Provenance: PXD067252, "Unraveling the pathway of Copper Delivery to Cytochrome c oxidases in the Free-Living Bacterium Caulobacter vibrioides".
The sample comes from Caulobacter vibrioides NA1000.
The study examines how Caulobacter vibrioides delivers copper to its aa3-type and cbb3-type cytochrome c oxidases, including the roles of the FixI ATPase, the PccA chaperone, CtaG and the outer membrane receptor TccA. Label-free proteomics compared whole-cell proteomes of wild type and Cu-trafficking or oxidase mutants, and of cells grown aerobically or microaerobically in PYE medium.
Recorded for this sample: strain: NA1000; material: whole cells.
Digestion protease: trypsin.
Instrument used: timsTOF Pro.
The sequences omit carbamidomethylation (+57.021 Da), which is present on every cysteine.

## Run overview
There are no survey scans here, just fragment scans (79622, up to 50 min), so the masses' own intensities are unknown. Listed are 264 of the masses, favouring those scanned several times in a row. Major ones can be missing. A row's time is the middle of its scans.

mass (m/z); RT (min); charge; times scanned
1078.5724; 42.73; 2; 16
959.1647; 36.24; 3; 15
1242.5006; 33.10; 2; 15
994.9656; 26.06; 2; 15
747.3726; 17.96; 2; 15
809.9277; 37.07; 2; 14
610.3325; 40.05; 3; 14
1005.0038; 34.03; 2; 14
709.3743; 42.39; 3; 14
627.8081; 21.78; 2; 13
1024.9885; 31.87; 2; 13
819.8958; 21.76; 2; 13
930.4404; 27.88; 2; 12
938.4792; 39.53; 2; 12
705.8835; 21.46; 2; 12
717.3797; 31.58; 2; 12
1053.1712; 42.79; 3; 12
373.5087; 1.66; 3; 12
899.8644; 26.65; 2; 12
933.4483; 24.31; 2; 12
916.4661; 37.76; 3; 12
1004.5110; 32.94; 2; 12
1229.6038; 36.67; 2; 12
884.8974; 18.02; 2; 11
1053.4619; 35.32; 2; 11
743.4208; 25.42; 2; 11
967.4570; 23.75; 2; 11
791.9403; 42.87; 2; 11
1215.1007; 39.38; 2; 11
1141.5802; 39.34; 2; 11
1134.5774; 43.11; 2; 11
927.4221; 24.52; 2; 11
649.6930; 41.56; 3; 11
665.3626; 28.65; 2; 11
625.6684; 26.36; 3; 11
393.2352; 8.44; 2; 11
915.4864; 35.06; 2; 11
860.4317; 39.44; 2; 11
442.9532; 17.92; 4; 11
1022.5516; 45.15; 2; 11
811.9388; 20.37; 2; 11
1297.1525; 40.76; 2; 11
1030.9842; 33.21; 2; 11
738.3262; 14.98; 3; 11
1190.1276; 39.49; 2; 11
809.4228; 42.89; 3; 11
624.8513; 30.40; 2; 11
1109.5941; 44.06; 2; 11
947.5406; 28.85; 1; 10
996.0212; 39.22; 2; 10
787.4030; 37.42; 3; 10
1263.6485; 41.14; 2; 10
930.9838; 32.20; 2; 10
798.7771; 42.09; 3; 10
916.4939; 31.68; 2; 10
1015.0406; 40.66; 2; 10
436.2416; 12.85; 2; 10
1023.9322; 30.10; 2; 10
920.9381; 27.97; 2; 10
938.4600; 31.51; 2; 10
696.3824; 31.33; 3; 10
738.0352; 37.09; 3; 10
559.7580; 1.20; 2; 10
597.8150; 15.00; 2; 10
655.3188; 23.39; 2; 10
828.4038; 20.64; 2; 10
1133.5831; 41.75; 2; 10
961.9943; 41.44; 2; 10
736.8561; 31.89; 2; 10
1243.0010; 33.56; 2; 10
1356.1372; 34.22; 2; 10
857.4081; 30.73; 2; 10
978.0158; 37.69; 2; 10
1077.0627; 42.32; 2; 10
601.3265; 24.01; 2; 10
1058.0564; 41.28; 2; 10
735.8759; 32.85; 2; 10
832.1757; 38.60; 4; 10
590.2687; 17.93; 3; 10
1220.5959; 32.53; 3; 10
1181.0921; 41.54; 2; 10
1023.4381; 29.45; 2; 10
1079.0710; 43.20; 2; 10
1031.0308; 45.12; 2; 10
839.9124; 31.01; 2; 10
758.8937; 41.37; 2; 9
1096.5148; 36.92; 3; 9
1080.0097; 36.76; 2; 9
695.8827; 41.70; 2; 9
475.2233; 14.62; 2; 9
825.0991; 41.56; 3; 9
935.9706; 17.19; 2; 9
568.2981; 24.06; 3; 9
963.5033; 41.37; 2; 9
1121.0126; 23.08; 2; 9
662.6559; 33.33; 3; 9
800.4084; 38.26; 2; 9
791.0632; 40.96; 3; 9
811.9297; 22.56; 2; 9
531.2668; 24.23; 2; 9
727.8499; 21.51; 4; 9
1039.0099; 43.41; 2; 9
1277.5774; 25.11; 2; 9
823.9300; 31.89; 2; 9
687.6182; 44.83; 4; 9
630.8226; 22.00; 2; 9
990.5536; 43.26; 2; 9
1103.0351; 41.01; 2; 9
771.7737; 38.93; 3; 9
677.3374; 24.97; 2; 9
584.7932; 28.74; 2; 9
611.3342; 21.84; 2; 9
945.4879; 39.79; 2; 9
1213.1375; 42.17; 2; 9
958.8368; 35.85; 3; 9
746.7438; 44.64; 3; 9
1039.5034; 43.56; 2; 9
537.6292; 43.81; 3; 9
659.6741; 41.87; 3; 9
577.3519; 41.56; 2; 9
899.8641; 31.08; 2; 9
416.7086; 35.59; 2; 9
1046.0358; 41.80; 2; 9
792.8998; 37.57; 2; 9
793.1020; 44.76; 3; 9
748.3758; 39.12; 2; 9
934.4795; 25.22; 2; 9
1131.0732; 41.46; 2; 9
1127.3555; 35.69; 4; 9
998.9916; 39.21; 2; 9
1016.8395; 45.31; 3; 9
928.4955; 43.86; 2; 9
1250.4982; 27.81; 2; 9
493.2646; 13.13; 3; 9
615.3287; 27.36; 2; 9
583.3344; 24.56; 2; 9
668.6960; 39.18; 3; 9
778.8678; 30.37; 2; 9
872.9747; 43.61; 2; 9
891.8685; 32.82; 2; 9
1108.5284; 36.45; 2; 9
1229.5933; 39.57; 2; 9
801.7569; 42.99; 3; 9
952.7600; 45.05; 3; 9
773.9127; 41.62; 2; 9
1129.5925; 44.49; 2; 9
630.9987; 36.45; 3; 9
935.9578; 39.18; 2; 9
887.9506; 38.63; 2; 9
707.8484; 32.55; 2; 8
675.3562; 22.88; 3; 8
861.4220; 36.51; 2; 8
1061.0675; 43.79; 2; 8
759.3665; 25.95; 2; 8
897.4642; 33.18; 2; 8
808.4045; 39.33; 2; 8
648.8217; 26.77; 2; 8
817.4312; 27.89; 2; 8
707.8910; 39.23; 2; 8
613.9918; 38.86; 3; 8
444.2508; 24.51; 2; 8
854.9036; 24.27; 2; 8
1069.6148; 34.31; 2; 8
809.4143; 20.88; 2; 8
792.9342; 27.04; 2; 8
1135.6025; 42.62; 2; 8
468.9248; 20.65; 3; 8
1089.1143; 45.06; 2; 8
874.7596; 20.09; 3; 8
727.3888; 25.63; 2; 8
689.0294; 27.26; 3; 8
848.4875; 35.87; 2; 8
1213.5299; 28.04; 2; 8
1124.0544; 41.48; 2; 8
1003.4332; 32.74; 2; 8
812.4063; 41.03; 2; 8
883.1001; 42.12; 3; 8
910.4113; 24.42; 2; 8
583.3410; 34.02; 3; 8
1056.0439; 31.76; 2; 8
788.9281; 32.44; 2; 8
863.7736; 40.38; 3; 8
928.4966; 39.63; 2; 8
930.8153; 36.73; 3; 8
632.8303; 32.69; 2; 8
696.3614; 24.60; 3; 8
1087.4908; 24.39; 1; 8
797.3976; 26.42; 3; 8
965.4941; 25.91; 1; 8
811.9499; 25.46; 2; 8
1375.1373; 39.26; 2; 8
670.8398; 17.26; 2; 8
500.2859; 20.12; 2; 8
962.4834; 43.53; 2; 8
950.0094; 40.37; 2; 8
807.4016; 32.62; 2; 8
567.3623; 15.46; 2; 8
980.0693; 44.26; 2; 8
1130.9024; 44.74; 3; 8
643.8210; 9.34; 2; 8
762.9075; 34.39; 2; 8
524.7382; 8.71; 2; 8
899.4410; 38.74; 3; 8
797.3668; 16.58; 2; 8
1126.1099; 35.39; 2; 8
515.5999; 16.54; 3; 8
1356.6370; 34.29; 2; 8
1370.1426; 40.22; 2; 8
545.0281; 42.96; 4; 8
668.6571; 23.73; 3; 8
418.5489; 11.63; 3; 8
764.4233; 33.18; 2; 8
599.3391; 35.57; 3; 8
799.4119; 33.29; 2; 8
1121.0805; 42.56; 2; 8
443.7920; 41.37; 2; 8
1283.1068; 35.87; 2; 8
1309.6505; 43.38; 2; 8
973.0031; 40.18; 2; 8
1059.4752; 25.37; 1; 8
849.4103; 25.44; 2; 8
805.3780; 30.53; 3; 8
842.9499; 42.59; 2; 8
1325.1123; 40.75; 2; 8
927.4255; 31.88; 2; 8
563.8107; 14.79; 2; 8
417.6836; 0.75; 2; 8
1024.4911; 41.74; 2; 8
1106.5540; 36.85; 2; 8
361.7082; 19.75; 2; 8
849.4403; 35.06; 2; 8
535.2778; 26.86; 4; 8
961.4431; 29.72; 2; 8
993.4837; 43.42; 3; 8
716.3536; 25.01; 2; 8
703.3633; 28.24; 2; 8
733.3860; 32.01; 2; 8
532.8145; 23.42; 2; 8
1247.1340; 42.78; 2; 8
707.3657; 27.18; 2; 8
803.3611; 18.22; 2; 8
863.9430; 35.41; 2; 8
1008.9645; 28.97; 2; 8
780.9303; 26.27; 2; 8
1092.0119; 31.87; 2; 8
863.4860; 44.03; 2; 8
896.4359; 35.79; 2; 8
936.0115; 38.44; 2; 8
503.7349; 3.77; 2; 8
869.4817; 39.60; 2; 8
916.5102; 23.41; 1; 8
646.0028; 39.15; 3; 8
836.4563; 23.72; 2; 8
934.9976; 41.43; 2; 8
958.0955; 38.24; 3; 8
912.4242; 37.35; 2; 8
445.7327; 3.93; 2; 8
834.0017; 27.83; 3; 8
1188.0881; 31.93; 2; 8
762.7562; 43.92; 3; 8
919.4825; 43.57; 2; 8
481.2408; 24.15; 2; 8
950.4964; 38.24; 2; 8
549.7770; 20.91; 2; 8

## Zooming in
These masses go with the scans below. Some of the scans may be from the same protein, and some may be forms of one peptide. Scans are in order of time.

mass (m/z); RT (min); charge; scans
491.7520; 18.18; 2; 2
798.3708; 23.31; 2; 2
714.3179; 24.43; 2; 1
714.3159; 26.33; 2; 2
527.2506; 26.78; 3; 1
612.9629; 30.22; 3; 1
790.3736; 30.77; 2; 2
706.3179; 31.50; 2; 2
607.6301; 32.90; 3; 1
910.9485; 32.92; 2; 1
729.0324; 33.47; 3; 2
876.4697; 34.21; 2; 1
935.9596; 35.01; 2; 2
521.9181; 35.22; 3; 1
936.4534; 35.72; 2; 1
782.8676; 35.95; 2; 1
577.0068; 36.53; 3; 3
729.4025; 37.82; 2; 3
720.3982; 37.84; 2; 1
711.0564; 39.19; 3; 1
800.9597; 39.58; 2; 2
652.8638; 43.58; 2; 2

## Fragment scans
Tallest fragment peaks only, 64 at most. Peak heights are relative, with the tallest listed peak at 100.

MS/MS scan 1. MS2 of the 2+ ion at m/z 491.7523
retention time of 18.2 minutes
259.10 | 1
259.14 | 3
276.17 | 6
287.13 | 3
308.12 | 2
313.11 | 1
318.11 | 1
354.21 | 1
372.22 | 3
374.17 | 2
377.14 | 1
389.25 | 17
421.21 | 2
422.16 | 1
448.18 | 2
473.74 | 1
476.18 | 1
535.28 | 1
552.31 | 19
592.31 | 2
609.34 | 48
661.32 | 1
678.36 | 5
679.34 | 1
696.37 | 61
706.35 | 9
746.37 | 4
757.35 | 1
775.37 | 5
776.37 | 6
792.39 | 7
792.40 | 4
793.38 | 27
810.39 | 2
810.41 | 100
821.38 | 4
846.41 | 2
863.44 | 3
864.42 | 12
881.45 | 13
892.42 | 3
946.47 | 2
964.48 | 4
Candidate sequences:
1. TANSGYLTR 99%
Protein: DNA-directed RNA polymerase subunit beta' (rpoC, Q9AAU1)
Annotation: y7 at 810.41, y6 at 696.37, y5 at 609.34, y7-NH3 at 793.38, y4 at 552.31, y3 at 389.25, y8 at 881.45, y8-NH3 at 864.42, y2 at 276.17, y6-H2O at 678.36, y7-H2O at 792.40, b3 at 287.13, a3 at 259.14, y8-H2O at 863.44, y3-NH3 at 372.22, b4 at 374.17, y5-NH3 at 592.31, internal-SGY at 308.12, internal-NSGY at 422.16, y4-NH3 at 535.28, internal-NSG at 259.10, y6-NH3 at 679.34

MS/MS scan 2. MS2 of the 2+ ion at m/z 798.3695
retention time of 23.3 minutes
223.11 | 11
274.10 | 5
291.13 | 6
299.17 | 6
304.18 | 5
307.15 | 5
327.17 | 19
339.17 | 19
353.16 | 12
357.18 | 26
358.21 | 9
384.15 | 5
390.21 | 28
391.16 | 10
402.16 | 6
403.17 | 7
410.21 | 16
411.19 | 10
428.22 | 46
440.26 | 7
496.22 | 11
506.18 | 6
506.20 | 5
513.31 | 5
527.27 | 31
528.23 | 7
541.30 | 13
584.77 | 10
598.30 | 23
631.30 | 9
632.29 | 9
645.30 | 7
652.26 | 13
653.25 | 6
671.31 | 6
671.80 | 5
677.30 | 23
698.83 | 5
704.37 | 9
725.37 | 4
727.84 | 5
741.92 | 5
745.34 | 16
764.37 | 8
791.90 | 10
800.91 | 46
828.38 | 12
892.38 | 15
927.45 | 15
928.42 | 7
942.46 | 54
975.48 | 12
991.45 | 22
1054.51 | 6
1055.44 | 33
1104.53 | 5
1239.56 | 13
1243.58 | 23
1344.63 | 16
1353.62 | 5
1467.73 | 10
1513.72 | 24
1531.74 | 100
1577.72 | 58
Candidate sequences:
1. EINAIYM[+15.9949]M[+15.9949]AHSGAR 99%
Protein: DNA-directed RNA polymerase subunit beta' (rpoC, Q9AAU1)
Annotation: b4 at 428.22, y9 at 1055.44, y5 at 527.27, y4 at 390.21, b3 at 357.18, y12++ at 677.30, y6 at 598.30, b3-H2O at 339.17, y7 at 745.34, b4-H2O at 410.21, y8 at 892.38, b5 at 541.30, y11 at 1239.56, internal-AHSG at 353.16, y8-CH4SO at 828.38, y9-CH4SO++ at 496.22, y10++ at 584.77, b4-NH3 at 411.19, b6 at 704.37, y9++ at 528.23, y10-CH4SO at 1104.53, y12 at 1353.62

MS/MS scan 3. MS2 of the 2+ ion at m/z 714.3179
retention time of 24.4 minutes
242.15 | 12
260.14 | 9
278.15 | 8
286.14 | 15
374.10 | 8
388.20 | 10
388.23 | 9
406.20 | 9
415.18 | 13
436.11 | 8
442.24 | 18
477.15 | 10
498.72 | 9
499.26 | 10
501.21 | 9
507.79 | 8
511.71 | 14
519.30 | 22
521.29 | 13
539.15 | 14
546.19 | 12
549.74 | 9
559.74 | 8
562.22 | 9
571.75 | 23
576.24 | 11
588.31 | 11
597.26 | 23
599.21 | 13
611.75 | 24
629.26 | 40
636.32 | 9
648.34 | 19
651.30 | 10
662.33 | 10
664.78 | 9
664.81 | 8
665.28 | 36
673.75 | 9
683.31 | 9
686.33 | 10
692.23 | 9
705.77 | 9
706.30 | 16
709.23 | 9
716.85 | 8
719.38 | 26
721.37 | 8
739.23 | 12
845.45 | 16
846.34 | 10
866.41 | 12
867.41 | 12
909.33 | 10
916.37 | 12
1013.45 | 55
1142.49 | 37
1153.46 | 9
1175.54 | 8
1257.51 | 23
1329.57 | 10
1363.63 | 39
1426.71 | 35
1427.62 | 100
Candidate sequences:
1. VADEM[+15.9949]M[+15.9949]AELQMK 99%
Protein: DNA-directed RNA polymerase subunit beta' (rpoC, Q9AAU1)
Annotation: precursor at 1427.62, y8 at 1013.45, y10++ at 629.26, y9 at 1142.49, y6 at 719.38, y10-CH4SO++ at 597.26, y9++ at 571.75, y10 at 1257.51, y4 at 519.30, y5 at 648.34, b3 at 286.14, internal-DEM[+15.9949]M[+15.9949] at 539.15, b4 at 415.18, y7 13C at 867.41, y7 at 866.41, b8 at 909.33, y3-H2O at 388.20, y11++ at 664.78, y8-NH3++ at 498.72, b5 at 562.22, y2 at 278.15

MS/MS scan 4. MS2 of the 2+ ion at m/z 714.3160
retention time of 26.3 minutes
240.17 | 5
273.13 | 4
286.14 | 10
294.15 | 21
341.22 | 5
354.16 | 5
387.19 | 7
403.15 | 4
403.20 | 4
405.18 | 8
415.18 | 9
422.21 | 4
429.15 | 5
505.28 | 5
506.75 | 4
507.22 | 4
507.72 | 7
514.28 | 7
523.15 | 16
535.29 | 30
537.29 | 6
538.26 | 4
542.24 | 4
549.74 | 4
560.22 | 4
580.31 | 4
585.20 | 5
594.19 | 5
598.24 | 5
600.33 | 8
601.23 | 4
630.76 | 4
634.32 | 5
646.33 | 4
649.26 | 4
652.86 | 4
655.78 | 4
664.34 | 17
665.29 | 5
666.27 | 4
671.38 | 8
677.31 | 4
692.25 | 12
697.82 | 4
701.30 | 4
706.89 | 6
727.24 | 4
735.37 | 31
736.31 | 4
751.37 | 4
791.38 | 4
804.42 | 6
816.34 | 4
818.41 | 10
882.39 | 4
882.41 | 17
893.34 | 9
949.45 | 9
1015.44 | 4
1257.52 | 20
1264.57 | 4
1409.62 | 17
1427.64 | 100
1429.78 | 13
Same precursor as scan 3, but 2 min later. A modification may sit on another residue here, which would move the fragments between the two sites. The peaks in common include that scan's b3, b4 and y10.
Candidate sequences:
1. VADEMM[+15.9949]AELQM[+15.9949]K 95%
Protein: DNA-directed RNA polymerase subunit beta' (rpoC, Q9AAU1)
Annotation: y6 at 735.37, y4 at 535.29, y2 at 294.15, y10 at 1257.52, y7 at 882.41, y5 at 664.34, internal-DEMM[+15.9949] at 523.15, y7-CH4SO at 818.41, b3 at 286.14, y8-CH4SO at 949.45, b8 at 893.34, b4 at 415.18, y3-NH3 at 405.18, y6-CH4SO at 671.38, a4 at 387.19, y3 at 422.21, y11-H2O++ at 655.78, y8++ at 507.22, y5-H2O at 646.33

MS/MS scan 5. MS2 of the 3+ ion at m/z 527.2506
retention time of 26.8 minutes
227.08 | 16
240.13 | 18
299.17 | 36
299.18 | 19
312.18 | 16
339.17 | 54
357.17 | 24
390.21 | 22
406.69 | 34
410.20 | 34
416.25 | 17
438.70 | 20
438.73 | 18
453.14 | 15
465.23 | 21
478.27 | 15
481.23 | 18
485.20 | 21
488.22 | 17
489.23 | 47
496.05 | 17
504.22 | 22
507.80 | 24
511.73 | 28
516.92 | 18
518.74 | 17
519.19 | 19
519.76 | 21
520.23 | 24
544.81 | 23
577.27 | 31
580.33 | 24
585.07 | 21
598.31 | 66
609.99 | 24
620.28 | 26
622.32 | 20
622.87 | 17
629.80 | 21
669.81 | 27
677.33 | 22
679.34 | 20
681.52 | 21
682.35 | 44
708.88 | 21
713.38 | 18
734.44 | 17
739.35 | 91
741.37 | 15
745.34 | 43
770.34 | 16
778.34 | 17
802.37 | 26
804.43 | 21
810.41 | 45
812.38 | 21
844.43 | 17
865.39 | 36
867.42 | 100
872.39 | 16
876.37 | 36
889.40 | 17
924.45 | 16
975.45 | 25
Compared with scan 2, the neutral mass is about 15.99 Da lighter. Shared peaks include that scan's b3, y4, y6 and y7. Shifted by that mass, divided by the ion's charge: scan 2's y8 to 876.37, y9++ to 520.23.
Candidate sequences:
1. EINAIYMM[+15.9949]AHSGAR 85%
2. something else 15%
Protein: DNA-directed RNA polymerase subunit beta' (rpoC, Q9AAU1)
Annotation: y6 at 598.31, b3-H2O at 339.17, y7 at 745.34, y8 at 876.37, b4-H2O at 410.20, y9-CH4SO at 975.45, b3 at 357.17, y9++ at 520.23, y4 at 390.21, y8-CH4SO at 812.38, y8++ at 438.70, y9-CH4SO++ at 488.22

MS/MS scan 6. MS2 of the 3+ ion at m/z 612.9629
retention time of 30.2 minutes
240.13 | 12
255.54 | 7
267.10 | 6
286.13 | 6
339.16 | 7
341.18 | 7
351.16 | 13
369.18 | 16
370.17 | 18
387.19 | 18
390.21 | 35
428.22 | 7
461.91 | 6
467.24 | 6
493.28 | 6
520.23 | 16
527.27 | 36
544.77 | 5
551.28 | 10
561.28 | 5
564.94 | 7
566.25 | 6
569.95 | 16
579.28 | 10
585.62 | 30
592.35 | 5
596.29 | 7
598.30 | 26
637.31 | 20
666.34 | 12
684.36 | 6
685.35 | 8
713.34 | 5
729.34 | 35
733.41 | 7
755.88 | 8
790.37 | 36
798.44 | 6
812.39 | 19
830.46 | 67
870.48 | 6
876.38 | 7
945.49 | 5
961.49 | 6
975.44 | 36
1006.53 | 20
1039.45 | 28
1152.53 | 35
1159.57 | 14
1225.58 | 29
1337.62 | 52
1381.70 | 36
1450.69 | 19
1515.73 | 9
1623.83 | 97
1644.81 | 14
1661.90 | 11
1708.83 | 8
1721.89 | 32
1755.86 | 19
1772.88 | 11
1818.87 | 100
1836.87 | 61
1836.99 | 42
Relative to scan 2, this peptide measures about 241.14 Da heavier. Shared peaks include scan 2's y4, y5 and y6.
Candidate sequences:
1. EKEINAIYM[+15.9949]MAHSGAR 95%
Protein: DNA-directed RNA polymerase subunit beta' (rpoC, Q9AAU1)
Annotation: precursor at 1836.87, y12 at 1337.62, y5 at 527.27, y14++ at 790.37, y9-CH4SO at 975.44, y10 at 1152.53, y4 at 390.21, y7 at 729.34, y9 at 1039.45, y6 at 598.30, y13 at 1450.69, y8-CH4SO at 812.39, b3 at 387.19, y15+++ at 569.95, y9++ at 520.23, b3-H2O at 369.18, y11-CH4SO at 1159.57, b2-H2O at 240.13, y14-CH4SO at 1515.73, b6 at 685.35, y8 at 876.38, internal-EINA at 428.22, b5-H2O at 596.29, b8 at 961.49, b7 at 798.44
Likely co-fragmented peptide: IVIEHLDADPEKVTEK/3 at m/z 612.66, with b5 at 592.35, y7 at 830.46, y8 at 945.49, y12 at 1381.70, y14 at 1623.83

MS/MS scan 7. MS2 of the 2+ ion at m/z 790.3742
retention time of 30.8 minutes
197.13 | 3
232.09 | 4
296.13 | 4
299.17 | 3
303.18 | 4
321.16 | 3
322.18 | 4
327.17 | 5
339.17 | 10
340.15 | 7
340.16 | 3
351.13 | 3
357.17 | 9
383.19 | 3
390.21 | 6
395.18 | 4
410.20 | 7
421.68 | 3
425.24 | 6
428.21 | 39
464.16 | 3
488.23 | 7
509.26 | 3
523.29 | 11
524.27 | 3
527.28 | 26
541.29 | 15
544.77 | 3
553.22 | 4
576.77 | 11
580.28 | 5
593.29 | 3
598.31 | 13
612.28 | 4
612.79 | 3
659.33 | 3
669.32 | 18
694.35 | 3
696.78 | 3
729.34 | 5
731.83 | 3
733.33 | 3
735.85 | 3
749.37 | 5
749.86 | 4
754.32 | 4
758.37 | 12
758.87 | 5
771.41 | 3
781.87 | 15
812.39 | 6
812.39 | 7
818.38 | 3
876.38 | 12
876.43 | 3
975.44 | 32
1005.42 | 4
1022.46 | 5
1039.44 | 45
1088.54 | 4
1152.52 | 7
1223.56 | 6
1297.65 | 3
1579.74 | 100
Same neutral mass as scan 5, in a different charge state, but 4 min later. A modification may sit on another residue here, which would move the fragments between the two sites. The peaks in common include that scan's b3, y4, y6 and y8.
Candidate sequences:
1. EINAIYM[+15.9949]MAHSGAR 95%
2. EINAIYMM[+15.9949]AHSGAR 5%
Protein: DNA-directed RNA polymerase subunit beta' (rpoC, Q9AAU1)
Annotation, taking the likeliest candidate: y9 at 1039.44, b4 at 428.21, y9-CH4SO at 975.44, y5 at 527.28, y12++ at 669.32, b5 at 541.29, precursor-NH3++ at 781.87, y6 at 598.31, precursor-CH4SO++ at 758.37, y8 at 876.38, y10++ at 576.77, b5-H2O at 523.29, b3-H2O at 339.17, b3 at 357.17, y10 at 1152.52, b3-NH3 at 340.15, b4-H2O at 410.20, y11 at 1223.56, y4 at 390.21, y8-CH4SO at 812.39, y7 at 729.34, y6-H2O at 580.28, y3 at 303.18, y11++ at 612.28, internal-AHS at 296.13, y5-H2O at 509.26, internal-INA at 299.17, y10-CH4SO++ at 544.77, b5-NH3 at 524.27

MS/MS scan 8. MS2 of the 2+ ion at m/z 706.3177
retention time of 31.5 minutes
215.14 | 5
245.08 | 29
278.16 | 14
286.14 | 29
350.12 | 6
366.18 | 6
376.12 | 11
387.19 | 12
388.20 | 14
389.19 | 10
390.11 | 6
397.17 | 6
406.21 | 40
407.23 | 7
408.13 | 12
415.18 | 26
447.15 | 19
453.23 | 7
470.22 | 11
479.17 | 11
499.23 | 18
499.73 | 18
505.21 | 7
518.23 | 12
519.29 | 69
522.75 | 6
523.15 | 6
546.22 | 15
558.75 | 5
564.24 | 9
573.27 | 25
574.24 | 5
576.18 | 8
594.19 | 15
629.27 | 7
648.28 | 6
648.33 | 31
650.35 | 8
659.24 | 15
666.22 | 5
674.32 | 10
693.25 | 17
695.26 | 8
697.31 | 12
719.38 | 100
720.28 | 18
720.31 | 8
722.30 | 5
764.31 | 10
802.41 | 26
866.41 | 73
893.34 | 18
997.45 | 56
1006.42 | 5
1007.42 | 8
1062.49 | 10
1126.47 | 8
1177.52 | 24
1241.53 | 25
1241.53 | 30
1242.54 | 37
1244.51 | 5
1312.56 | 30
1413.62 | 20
Against scan 4, this peptide measures about 16.00 Da lighter. Recurring here: that scan's b3, b4 and b8. Shifted by that mass: that scan's y2 to 278.16, y3 to 406.21, y4 to 519.29, y5 to 648.33, y6 to 719.38.
Candidate sequences:
1. VADEMM[+15.9949]AELQMK 99%
Protein: DNA-directed RNA polymerase subunit beta' (rpoC, Q9AAU1)
Annotation: y6 at 719.38, y7 at 866.41, y4 at 519.29, y8 at 997.45, y3 at 406.21, y10 13C at 1242.54, y5 at 648.33, y11 at 1312.56, b3 at 286.14, internal-DE at 245.08, b4 at 415.18, y7-CH4SO at 802.41, y10 at 1241.53, y10-CH4SO at 1177.52, internal-ADEM at 447.15, y8++ at 499.23, y8++ 13C at 499.73, b8 at 893.34, b6 at 693.25, b5 at 546.22, y2 at 278.16, y3-H2O at 388.20, a4 at 387.19, internal-EMM[+15.9949] at 408.13, precursor-H2O++ at 697.31, internal-DEM at 376.12, y3-NH3 at 389.19, y9-CH4SO at 1062.49, precursor-CH4SO++ at 674.32, b7 at 764.31, y9 at 1126.47, b4-H2O at 397.17, internal-DEMM[+15.9949] at 523.15, internal-MM[+15.9949]A at 350.12, y11-NH3++ at 648.28, internal-EMM[+15.9949]-H2O at 390.11, b9 at 1006.42

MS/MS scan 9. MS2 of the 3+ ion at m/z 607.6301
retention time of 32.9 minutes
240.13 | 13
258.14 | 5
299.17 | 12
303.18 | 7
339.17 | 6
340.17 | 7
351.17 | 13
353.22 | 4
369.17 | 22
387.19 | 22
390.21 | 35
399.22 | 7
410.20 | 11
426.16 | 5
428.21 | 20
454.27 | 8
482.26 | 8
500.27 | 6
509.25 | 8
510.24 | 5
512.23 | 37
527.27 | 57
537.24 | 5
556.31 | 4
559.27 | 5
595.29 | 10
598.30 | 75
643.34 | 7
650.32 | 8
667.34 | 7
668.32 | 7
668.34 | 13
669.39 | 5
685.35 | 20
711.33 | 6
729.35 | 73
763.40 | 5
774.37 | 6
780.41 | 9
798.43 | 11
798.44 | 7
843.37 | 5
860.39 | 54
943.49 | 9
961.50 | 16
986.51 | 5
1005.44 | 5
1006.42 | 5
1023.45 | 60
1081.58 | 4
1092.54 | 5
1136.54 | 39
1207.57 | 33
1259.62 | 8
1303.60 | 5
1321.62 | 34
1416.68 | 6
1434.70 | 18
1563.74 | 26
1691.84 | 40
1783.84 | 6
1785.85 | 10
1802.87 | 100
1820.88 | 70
Relative to scan 6, this peptide measures about 16.00 Da lighter. Shared peaks include that scan's b3, b6, b7, b8, y4, y5, y6 and y7. Shifted by that mass, divided by the ion's charge: that scan's y8 to 860.39, y9 to 1023.45, y9++ to 512.23, y10 to 1136.54, y12 to 1321.62.
Candidate sequences:
1. EKEINAIYMMAHSGAR 99%
Protein: DNA-directed RNA polymerase subunit beta' (rpoC, Q9AAU1)
Annotation: y6 at 598.30, y7 at 729.35, precursor at 1820.88, y9 at 1023.45, y5 at 527.27, y8 at 860.39, y15 at 1691.84, y10 at 1136.54, y9++ at 512.23, y4 at 390.21, y12 at 1321.62, y11 at 1207.57, y14 at 1563.74, b3-H2O at 369.17, b3 at 387.19, b6 at 685.35, internal-EINA at 428.21, y13 at 1434.70, b8 at 961.50, b2-H2O at 240.13, internal-INA at 299.17, y11-H2O++ at 595.29, b8-H2O at 943.49, b4-H2O at 482.26, y3 at 303.18, b6-H2O at 667.34, b6-NH3 at 668.32, b7 at 798.44, y7-H2O at 711.33, y13-H2O at 1416.68, b4 at 500.27, y9-H2O at 1005.44, y9-NH3 at 1006.42, y8-NH3 at 843.37, b2 at 258.14, y5-NH3 at 510.24, internal-YMM at 426.16, y12-H2O at 1303.60, b9 at 1092.54

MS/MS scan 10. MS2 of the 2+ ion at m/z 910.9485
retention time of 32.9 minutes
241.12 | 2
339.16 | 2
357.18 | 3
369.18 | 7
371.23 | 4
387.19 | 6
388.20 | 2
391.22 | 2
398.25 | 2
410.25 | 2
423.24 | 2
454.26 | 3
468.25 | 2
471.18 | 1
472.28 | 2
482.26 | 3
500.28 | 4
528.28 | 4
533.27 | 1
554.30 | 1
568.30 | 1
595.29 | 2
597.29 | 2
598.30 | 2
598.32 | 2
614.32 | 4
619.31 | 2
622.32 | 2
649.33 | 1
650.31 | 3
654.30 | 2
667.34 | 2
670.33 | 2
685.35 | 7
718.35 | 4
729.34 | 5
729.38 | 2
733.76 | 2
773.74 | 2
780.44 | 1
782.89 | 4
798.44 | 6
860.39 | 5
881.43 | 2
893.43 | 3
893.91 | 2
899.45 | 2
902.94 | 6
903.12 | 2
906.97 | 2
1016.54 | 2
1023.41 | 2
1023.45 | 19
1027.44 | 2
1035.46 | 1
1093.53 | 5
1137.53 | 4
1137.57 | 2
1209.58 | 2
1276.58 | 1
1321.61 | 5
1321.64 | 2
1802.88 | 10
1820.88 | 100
Same neutral mass as scan 9, in a different charge state and at about the same time. Shared peaks include that scan's b4, b6, b7, y6, y7, y8, y9 and y12.
Candidate sequences:
1. EKEINAIYMMAHSGAR 99%
Protein: DNA-directed RNA polymerase subunit beta' (rpoC, Q9AAU1)
Annotation: precursor at 1820.88, y9 at 1023.45, b6 at 685.35, b3-H2O at 369.18, b7 at 798.44, b3 at 387.19, y7 at 729.34, y12 at 1321.61, y8 at 860.39, b5 at 614.32, internal-KEI at 371.23, b4 at 500.28, b4-H2O at 482.26, internal-EIN at 357.18, y6 at 598.30, y11-H2O++ at 595.29, b5-NH3 at 597.29, b6-H2O at 667.34, a4 at 472.28, internal-EIN-H2O at 339.16, b2-NH3 at 241.12, internal-MMAH at 471.18, b7-H2O at 780.44

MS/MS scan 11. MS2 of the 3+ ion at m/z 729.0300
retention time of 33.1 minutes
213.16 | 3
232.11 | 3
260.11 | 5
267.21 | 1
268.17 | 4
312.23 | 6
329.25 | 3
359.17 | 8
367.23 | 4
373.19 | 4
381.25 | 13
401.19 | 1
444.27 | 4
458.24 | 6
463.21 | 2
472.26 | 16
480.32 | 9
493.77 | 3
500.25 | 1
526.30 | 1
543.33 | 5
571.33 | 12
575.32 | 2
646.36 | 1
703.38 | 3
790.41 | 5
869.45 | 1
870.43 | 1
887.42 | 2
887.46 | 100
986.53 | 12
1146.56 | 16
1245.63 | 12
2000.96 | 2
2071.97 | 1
Candidate sequences:
1. LAEEYEQQYADGLITKGEK 60%
2. something else 40%
Protein: DNA-directed RNA polymerase subunit beta' (rpoC, Q9AAU1), if the peptide is right
Annotation: y9-NH3++ at 472.26, y14++ at 790.41, y17 at 2000.96, y18 at 2071.97
Likely co-fragmented peptide: VIVCVPSGATAVER/2 at m/z 729.39, with b2 at 213.16, b3 at 312.23, b5 at 571.33, y5 at 575.32, y7 at 703.38, y9 at 887.46, y10 at 986.53, y11 at 1146.56, y12 at 1245.63

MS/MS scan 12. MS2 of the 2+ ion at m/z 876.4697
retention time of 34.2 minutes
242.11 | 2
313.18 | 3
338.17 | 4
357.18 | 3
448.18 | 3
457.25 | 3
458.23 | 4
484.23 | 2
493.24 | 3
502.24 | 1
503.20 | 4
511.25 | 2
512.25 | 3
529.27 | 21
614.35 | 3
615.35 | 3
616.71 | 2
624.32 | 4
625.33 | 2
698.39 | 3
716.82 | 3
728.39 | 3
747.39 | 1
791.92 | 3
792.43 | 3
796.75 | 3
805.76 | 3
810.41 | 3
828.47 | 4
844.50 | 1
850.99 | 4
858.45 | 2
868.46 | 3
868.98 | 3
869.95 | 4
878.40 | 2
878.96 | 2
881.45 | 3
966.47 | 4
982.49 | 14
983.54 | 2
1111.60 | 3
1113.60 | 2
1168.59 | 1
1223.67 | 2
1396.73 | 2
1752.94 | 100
Candidate sequences:
1. GLADTALKTANSGYLTR 90%
Protein: DNA-directed RNA polymerase subunit beta' (rpoC, Q9AAU1)
Annotation: b6 at 529.27, y9 at 982.49, b5 at 458.23, y13++ at 698.39, y7 at 810.41, b4 at 357.18, y8 at 881.45, y11 at 1223.67, b6-H2O at 511.25, y14-NH3++ at 747.39

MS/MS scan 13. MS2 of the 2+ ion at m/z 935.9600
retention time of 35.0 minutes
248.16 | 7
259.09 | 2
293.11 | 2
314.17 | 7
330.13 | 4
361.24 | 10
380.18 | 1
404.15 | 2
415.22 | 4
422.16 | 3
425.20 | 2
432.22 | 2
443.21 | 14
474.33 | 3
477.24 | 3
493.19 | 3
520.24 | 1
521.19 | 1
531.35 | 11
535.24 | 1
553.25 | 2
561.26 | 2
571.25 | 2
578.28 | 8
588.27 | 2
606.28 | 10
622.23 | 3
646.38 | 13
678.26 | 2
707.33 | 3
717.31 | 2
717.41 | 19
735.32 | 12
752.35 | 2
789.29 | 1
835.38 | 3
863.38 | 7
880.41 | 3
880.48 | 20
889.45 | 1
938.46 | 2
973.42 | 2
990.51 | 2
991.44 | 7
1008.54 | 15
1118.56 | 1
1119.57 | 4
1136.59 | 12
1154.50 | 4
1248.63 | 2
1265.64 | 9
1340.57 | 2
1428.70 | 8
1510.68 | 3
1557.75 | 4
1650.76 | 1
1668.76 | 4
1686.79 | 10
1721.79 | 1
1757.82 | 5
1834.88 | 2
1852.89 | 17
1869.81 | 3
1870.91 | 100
Candidate sequences:
1. LAEEYEQQYADGLITK 99%
Protein: DNA-directed RNA polymerase subunit beta' (rpoC, Q9AAU1)
Annotation: precursor at 1870.91, y8 at 880.48, y7 at 717.41, y9 at 1008.54, b4 at 443.21, y6 at 646.38, y10 at 1136.59, b6 at 735.32, y5 at 531.35, b5 at 606.28, y14 at 1686.79, y3 at 361.24, y11 at 1265.64, y12 at 1428.70, a5 at 578.28, b3 at 314.17, b8 at 991.44, b7 at 863.38, y2 at 248.16, y15 at 1757.82, b9 at 1154.50, y13 at 1557.75, y14-H2O at 1668.76, y10-NH3 at 1119.57, internal-AEE at 330.13, a4 at 415.22, internal-AEEY at 493.19, y4 at 474.33, a6 at 707.33, internal-EEY at 422.16, b13 at 1510.68, y14-NH3++ at 835.38, internal-EEY-H2O at 404.15, b6-H2O at 717.31, internal-EY at 293.11, internal-EE at 259.09, b4-H2O at 425.20, b11 at 1340.57, b5-H2O at 588.27

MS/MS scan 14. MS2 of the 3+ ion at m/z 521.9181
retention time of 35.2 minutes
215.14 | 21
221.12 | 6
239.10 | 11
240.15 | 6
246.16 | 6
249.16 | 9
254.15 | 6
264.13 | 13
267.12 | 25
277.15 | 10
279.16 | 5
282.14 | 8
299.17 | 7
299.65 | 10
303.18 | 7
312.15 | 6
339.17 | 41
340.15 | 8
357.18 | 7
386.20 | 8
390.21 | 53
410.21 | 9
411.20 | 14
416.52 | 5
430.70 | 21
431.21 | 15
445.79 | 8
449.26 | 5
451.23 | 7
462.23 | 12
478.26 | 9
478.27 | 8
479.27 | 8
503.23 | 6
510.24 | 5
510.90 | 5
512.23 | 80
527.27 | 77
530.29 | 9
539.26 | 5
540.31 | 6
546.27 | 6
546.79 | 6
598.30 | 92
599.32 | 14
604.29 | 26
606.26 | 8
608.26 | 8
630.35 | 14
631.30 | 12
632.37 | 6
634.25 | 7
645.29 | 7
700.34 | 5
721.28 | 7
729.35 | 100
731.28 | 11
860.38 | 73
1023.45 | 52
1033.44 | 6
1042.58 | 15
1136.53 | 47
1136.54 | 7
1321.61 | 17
Relative to scan 5, the neutral mass is about 16.00 Da lighter. Shared peaks include that scan's y4 and y6. Moved by the same mass, divided by the ion's charge: scan 5's y7 to 729.35, y8 to 860.38, y8++ to 430.70, y9++ to 512.23.
Candidate sequences:
1. EINAIYMMAHSGAR 99%
Protein: DNA-directed RNA polymerase subunit beta' (rpoC, Q9AAU1)
Annotation: y7 at 729.35, y6 at 598.30, y9++ at 512.23, y5 at 527.27, y8 at 860.38, y4 at 390.21, y9 at 1023.45, y10 at 1136.53, b3-H2O at 339.17, y11++ at 604.29, a2 at 215.14, y8++ at 430.70, y12 at 1321.61, y5++ at 264.13, y6++ at 299.65, internal-IY at 277.15, b4-H2O at 410.21, internal-IY-CO at 249.16, b3-NH3 at 340.15, internal-INA at 299.17, y3 at 303.18, y9-H2O++ at 503.23, y2 at 246.16, y5-NH3 at 510.24

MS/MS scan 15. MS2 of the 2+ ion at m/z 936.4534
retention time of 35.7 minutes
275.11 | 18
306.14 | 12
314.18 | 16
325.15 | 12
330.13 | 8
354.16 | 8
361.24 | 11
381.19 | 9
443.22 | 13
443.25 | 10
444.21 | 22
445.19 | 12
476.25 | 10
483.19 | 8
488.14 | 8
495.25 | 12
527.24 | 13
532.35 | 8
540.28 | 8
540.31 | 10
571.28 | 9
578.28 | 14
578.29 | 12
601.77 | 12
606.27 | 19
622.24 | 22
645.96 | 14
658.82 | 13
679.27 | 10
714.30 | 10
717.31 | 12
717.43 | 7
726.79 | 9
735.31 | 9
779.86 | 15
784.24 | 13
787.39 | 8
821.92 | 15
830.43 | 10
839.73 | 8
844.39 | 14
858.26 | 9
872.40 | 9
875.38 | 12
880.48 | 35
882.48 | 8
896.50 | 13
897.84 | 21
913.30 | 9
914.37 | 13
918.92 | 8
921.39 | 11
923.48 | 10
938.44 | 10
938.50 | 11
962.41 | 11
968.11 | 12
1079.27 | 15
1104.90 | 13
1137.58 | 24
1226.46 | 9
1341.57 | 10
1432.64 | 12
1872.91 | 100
Candidate sequences:
1. LAEEYEQQ[+0.9840]YADGLITK 45%
2. LAEEYEQ[+0.9840]QYADGLITK 35%
3. something else 20%
Protein: DNA-directed RNA polymerase subunit beta' (rpoC, Q9AAU1), if the peptide is right
Annotation, taking the likeliest candidate: y8 at 880.48, y10 at 1137.58, b5 at 606.27, y13++ at 779.86, a5 at 578.28, y14++ at 844.39, b4 at 443.22, b6-H2O at 717.31, b11 at 1341.57, b6 at 735.31

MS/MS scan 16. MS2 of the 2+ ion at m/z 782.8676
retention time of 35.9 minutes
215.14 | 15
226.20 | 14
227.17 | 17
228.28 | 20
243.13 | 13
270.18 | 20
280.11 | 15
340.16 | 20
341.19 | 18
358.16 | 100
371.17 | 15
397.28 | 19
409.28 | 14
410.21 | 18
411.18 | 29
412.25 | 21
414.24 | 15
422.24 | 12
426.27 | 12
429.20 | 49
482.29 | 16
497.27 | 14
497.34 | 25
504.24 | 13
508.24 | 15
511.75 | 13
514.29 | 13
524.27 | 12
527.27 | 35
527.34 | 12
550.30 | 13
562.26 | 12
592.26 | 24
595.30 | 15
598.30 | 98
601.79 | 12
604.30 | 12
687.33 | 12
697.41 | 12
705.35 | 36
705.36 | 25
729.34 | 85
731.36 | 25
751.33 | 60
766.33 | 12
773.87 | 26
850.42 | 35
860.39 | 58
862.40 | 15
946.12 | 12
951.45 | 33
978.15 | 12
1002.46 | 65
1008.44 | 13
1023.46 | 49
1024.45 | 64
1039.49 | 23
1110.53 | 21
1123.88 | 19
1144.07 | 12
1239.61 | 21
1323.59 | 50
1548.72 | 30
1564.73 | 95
Relative to scan 14, this peptide measures about 0.99 Da heavier. Shared peaks include scan 14's y5, y6, y7, y8, y9 and y11++.
Candidate sequences:
1. EIN[+0.9840]AIYMMAHSGAR 99%
Protein: DNA-directed RNA polymerase subunit beta' (rpoC, Q9AAU1)
Annotation: b3 at 358.16, y6 at 598.30, precursor at 1564.73, y7 at 729.34, y8 at 860.39, y9 at 1023.46, b4 at 429.20, b6 at 705.35, y5 at 527.27, b4-H2O at 411.18, precursor-H2O++ at 773.87, b3-H2O at 340.16, b2 at 243.13, b6-H2O at 687.33, y11++ at 604.30, b5-H2O at 524.27

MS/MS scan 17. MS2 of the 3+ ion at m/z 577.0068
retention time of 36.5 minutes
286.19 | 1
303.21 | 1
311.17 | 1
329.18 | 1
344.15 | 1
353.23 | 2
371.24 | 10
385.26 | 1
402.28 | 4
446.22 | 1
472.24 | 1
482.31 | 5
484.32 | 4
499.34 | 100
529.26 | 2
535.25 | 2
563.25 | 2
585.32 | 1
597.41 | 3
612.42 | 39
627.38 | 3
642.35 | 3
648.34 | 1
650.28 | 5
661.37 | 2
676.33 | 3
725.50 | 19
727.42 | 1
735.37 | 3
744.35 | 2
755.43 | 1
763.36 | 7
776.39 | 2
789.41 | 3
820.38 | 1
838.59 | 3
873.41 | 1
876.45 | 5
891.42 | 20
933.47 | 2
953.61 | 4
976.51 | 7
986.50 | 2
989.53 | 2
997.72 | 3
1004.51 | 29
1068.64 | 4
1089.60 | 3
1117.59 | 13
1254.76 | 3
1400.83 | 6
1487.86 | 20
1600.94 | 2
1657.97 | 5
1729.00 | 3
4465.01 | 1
Candidate sequences:
1. AGISFGKDDIIIPVRK 99%
Protein: DNA-directed RNA polymerase subunit beta' (rpoC, Q9AAU1)
Annotation: y4 at 499.34, y5 at 612.42, b10 at 1004.51, y13 at 1487.86, b9 at 891.42, y6 at 725.50, b11 at 1117.59, a10 at 976.51, y12 at 1400.83, y15 at 1657.97, y4-NH3 at 482.31, y3 at 402.28, y9 at 1068.64, y8 at 953.61, precursor at 1729.00, y7 at 838.59, y11++ at 627.38, a11 at 1089.60, y14 at 1600.94, internal-PVR at 353.23, b8 at 776.39, b10-H2O at 986.50, b7 at 661.37, internal-DDI at 344.15, b9-H2O at 873.41, b4 at 329.18, y2 at 303.21, y3-NH3 at 385.26, internal-KDDI at 472.24, y2-NH3 at 286.19, b9++ at 446.22, b4-H2O at 311.17

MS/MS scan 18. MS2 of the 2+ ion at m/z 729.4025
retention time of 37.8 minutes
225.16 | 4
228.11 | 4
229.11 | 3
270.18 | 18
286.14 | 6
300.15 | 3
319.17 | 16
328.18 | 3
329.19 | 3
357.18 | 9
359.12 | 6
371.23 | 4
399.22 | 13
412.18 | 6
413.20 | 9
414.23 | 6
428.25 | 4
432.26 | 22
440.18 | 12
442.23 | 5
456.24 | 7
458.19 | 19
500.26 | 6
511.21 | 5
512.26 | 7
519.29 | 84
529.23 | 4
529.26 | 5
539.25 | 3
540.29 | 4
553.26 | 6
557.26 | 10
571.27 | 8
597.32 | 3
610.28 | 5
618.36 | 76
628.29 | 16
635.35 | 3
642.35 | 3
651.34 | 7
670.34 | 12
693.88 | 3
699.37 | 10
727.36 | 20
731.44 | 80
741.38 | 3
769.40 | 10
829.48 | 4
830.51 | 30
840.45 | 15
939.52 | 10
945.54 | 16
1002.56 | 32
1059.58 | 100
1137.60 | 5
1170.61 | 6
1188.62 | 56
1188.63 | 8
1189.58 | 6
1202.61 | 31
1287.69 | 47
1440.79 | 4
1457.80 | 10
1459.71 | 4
Candidate sequences:
1. AVVEGGDVLVSLGSR 99%
Protein: DNA-directed RNA polymerase subunit beta' (rpoC, Q9AAU1)
Annotation: y11 at 1059.58, y5 at 519.29, y7 at 731.44, y6 at 618.36, y12 at 1188.62, y13 at 1287.69, y10 at 1002.56, y8 at 830.51, y4 at 432.26, b8 at 727.36, b3 at 270.18, y3 at 319.17, b7 at 628.29, y9 at 945.54, b9 at 840.45, b4 at 399.22, precursor at 1457.80, b10 at 939.52, a8 at 699.37, b5 at 456.24, internal-VEG at 286.14, internal-EGGD at 359.12, y12-H2O at 1170.61, b7-H2O at 610.28, a4 at 371.23, a5 at 428.25, y14++ at 693.88

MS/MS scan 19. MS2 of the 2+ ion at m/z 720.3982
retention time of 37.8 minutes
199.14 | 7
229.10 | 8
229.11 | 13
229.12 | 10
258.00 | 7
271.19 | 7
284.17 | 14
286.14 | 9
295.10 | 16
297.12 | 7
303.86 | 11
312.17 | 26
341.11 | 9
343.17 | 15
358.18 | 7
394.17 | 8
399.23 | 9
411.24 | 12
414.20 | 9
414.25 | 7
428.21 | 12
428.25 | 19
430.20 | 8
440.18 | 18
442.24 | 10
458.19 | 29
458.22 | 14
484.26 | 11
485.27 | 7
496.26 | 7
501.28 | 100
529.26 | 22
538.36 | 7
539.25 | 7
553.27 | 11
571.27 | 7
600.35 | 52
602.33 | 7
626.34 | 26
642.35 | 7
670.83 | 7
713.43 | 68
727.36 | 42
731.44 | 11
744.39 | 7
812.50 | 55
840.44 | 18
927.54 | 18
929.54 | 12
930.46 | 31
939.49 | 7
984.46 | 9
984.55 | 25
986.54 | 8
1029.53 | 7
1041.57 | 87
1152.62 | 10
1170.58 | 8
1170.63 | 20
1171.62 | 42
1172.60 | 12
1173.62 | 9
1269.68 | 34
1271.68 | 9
Against scan 18, the neutral mass is about 18.01 Da lighter. Recurring here: scan 18's b4, b8 and b9. Shifted by that mass: scan 18's y4 to 414.25, y5 to 501.28, y6 to 600.35, y7 to 713.43, y8 to 812.50.
Candidate sequences:
1. AVVEGGDVLVSLGS[-18.0106]R 80%
2. AVVEGGDVLVS[-18.0106]LGSR 5%
3. something else 15%
Protein: DNA-directed RNA polymerase subunit beta' (rpoC, Q9AAU1)
Annotation, taking the likeliest candidate: y5 at 501.28, y11 at 1041.57, y7 at 713.43, y8 at 812.50, y6 at 600.35, b8 at 727.36, y13 at 1269.68, y13-H2O++ at 626.34, y10 at 984.55, y12 at 1170.63, b9 at 840.44, y9 at 927.54, y5-NH3 at 484.26, y12-H2O at 1152.62, b4 at 399.23, y4 at 414.25

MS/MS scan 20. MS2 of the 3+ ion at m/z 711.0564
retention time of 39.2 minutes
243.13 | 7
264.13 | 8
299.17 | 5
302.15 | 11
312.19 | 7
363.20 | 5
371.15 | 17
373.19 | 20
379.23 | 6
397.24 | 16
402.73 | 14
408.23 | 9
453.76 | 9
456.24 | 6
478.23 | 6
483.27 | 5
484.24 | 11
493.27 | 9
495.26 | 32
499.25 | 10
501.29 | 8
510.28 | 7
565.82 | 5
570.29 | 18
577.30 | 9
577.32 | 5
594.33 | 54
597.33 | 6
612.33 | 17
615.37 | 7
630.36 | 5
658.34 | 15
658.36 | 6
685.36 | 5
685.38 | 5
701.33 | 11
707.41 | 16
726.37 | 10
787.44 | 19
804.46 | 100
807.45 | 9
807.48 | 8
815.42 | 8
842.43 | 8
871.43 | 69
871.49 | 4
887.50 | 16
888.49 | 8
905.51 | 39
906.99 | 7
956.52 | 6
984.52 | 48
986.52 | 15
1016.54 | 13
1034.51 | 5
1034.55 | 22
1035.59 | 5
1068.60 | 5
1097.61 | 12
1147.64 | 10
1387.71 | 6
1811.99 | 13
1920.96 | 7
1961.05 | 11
Candidate sequences:
1. GLMAKPSGEIIETPIVSNFK 99%
Protein: DNA-directed RNA polymerase subunit beta' (rpoC, Q9AAU1)
Annotation: y7 at 804.46, b9 at 871.43, y5 at 594.33, b10 at 984.52, y8 at 905.51, y4 at 495.26, y9 at 1034.55, b4 at 373.19, y7-NH3 at 787.44, internal-PIVS at 397.24, y8-H2O at 887.50, y6 at 707.41, y7++ at 402.73, y9-H2O at 1016.54, y17-H2O at 1811.99, b11 at 1097.61, y18 at 1961.05, internal-PSGEI at 484.24, b3 at 302.15, y10 at 1147.64, y5-NH3 at 577.30, y3 at 408.23, y8-NH3 at 888.49, b5 at 501.29, internal-EI at 243.13, y17-NH3++ at 906.99, internal-TPI at 312.19, y4-NH3 at 478.23, internal-PIVSNF at 658.36, b7 at 685.38, y16-NH3++ at 871.49

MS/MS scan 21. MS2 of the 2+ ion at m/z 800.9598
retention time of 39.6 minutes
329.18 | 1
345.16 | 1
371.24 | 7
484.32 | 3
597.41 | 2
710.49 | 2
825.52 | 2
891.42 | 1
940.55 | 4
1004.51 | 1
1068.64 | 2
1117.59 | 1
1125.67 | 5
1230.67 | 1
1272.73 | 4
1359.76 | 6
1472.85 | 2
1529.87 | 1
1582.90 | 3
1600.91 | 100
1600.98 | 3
Relative to scan 17, the neutral mass is about 128.09 Da lighter. Shared peaks include that scan's b4, b9, b10 and b11. Moved by the same mass: that scan's y4 to 371.24 (y3 here), y5 to 484.32 (y4 here), y6 to 597.41 (y5 here), y7 to 710.49 (y6 here), y8 to 825.52 (y7 here).
Candidate sequences:
1. AGISFGKDDIIIPVR 99%
Protein: DNA-directed RNA polymerase subunit beta' (rpoC, Q9AAU1)
Annotation: precursor at 1600.91, y3 at 371.24, y12 at 1359.76, y10 at 1125.67, y11 at 1272.73, y8 at 940.55, y4 at 484.32, y6 at 710.49, y5 at 597.41, y9 at 1068.64, y7 at 825.52, y13 at 1472.85, b9 at 891.42, y14 at 1529.87, b12 at 1230.67, b4 at 329.18, b10 at 1004.51, b11 at 1117.59

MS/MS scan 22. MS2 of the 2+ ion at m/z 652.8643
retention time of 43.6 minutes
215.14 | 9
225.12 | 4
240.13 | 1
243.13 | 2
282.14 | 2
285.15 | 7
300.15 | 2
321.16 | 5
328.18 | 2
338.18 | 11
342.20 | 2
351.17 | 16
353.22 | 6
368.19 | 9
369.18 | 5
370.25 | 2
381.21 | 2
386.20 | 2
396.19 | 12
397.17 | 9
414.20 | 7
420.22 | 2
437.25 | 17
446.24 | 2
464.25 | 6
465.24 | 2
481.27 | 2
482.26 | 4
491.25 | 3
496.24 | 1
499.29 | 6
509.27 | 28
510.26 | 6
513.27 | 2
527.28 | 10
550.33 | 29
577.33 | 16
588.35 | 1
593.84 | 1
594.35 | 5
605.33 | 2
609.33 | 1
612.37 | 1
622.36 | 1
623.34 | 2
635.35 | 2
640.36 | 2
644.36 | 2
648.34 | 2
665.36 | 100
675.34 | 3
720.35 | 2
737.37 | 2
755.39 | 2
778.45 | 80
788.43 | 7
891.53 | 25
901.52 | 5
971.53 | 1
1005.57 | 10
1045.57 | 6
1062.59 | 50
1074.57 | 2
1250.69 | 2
Candidate sequences:
1. EIGNLIDIVYR 99%
Protein: DNA-directed RNA polymerase subunit beta' (rpoC, Q9AAU1)
Annotation: y5 at 665.36, y6 at 778.45, y9 at 1062.59, y4 at 550.33, b5-H2O at 509.27, y7 at 891.53, y3 at 437.25, b4-H2O at 396.19, y2 at 338.18, b5 at 527.28, y8 at 1005.57, a2 at 215.14, b4-NH3 at 397.17, internal-IGN at 285.15, b4 at 414.20, a5 at 499.29, b5-NH3 at 510.26, y9-NH3 at 1045.57, y2-NH3 at 321.16, b2-H2O at 225.12, internal-DIVY at 491.25, a4 at 386.20, y5-NH3 at 648.34, b2 at 243.13, b3-H2O at 282.14, b7 at 755.39, y3-NH3 at 420.22, internal-LID at 342.20, precursor-NH3++ at 644.36, b6 at 640.36, b6-NH3 at 623.34, y6-NH3++ at 381.21, b3 at 300.15, a6 at 612.37, b6-H2O at 622.36, y10++ at 588.35

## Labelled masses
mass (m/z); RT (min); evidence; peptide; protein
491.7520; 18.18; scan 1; TANSGYLTR; rpoC
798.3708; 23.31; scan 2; EINAIYM[+15.9949]M[+15.9949]AHSGAR; rpoC
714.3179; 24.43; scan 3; VADEM[+15.9949]M[+15.9949]AELQMK; rpoC
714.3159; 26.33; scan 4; VADEMM[+15.9949]AELQM[+15.9949]K; rpoC
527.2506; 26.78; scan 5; EINAIYMM[+15.9949]AHSGAR; rpoC
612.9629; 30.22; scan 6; EKEINAIYM[+15.9949]MAHSGAR; rpoC
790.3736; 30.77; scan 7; EINAIYM[+15.9949]MAHSGAR (site uncertain); rpoC
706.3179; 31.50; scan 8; VADEMM[+15.9949]AELQMK; rpoC
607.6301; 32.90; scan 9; EKEINAIYMMAHSGAR; rpoC
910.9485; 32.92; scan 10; EKEINAIYMMAHSGAR; rpoC
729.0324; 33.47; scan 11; LAEEYEQQYADGLITKGEK (uncertain); rpoC, if the peptide is right
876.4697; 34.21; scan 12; GLADTALKTANSGYLTR; rpoC
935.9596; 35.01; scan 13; LAEEYEQQYADGLITK; rpoC
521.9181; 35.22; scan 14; EINAIYMMAHSGAR; rpoC
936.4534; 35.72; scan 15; LAEEYEQQ[+0.9840]YADGLITK (only a guess); rpoC, if the peptide is right
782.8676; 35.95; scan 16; EIN[+0.9840]AIYMMAHSGAR; rpoC
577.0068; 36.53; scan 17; AGISFGKDDIIIPVRK; rpoC
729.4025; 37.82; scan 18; AVVEGGDVLVSLGSR; rpoC
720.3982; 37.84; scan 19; AVVEGGDVLVSLGS[-18.0106]R (site uncertain); rpoC
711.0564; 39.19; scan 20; GLMAKPSGEIIETPIVSNFK; rpoC
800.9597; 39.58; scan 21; AGISFGKDDIIIPVR; rpoC
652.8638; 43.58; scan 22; EIGNLIDIVYR; rpoC

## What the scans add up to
- Scans 1, 2, 3, 4, 5, 6, 7, 8, 9, 10, 12, 13, 14, 16, 17, 18, 19, 20, 21 and 22: 11 peptides of DNA-directed RNA polymerase subunit beta' (rpoC, Q9AAU1). These scans cover residues 600-610, 635-650, 660-675, 693-704, 712-727, 741-760, 778-794 and 820-834 of its 1396 residues. Scans 11 and 15 may belong here too.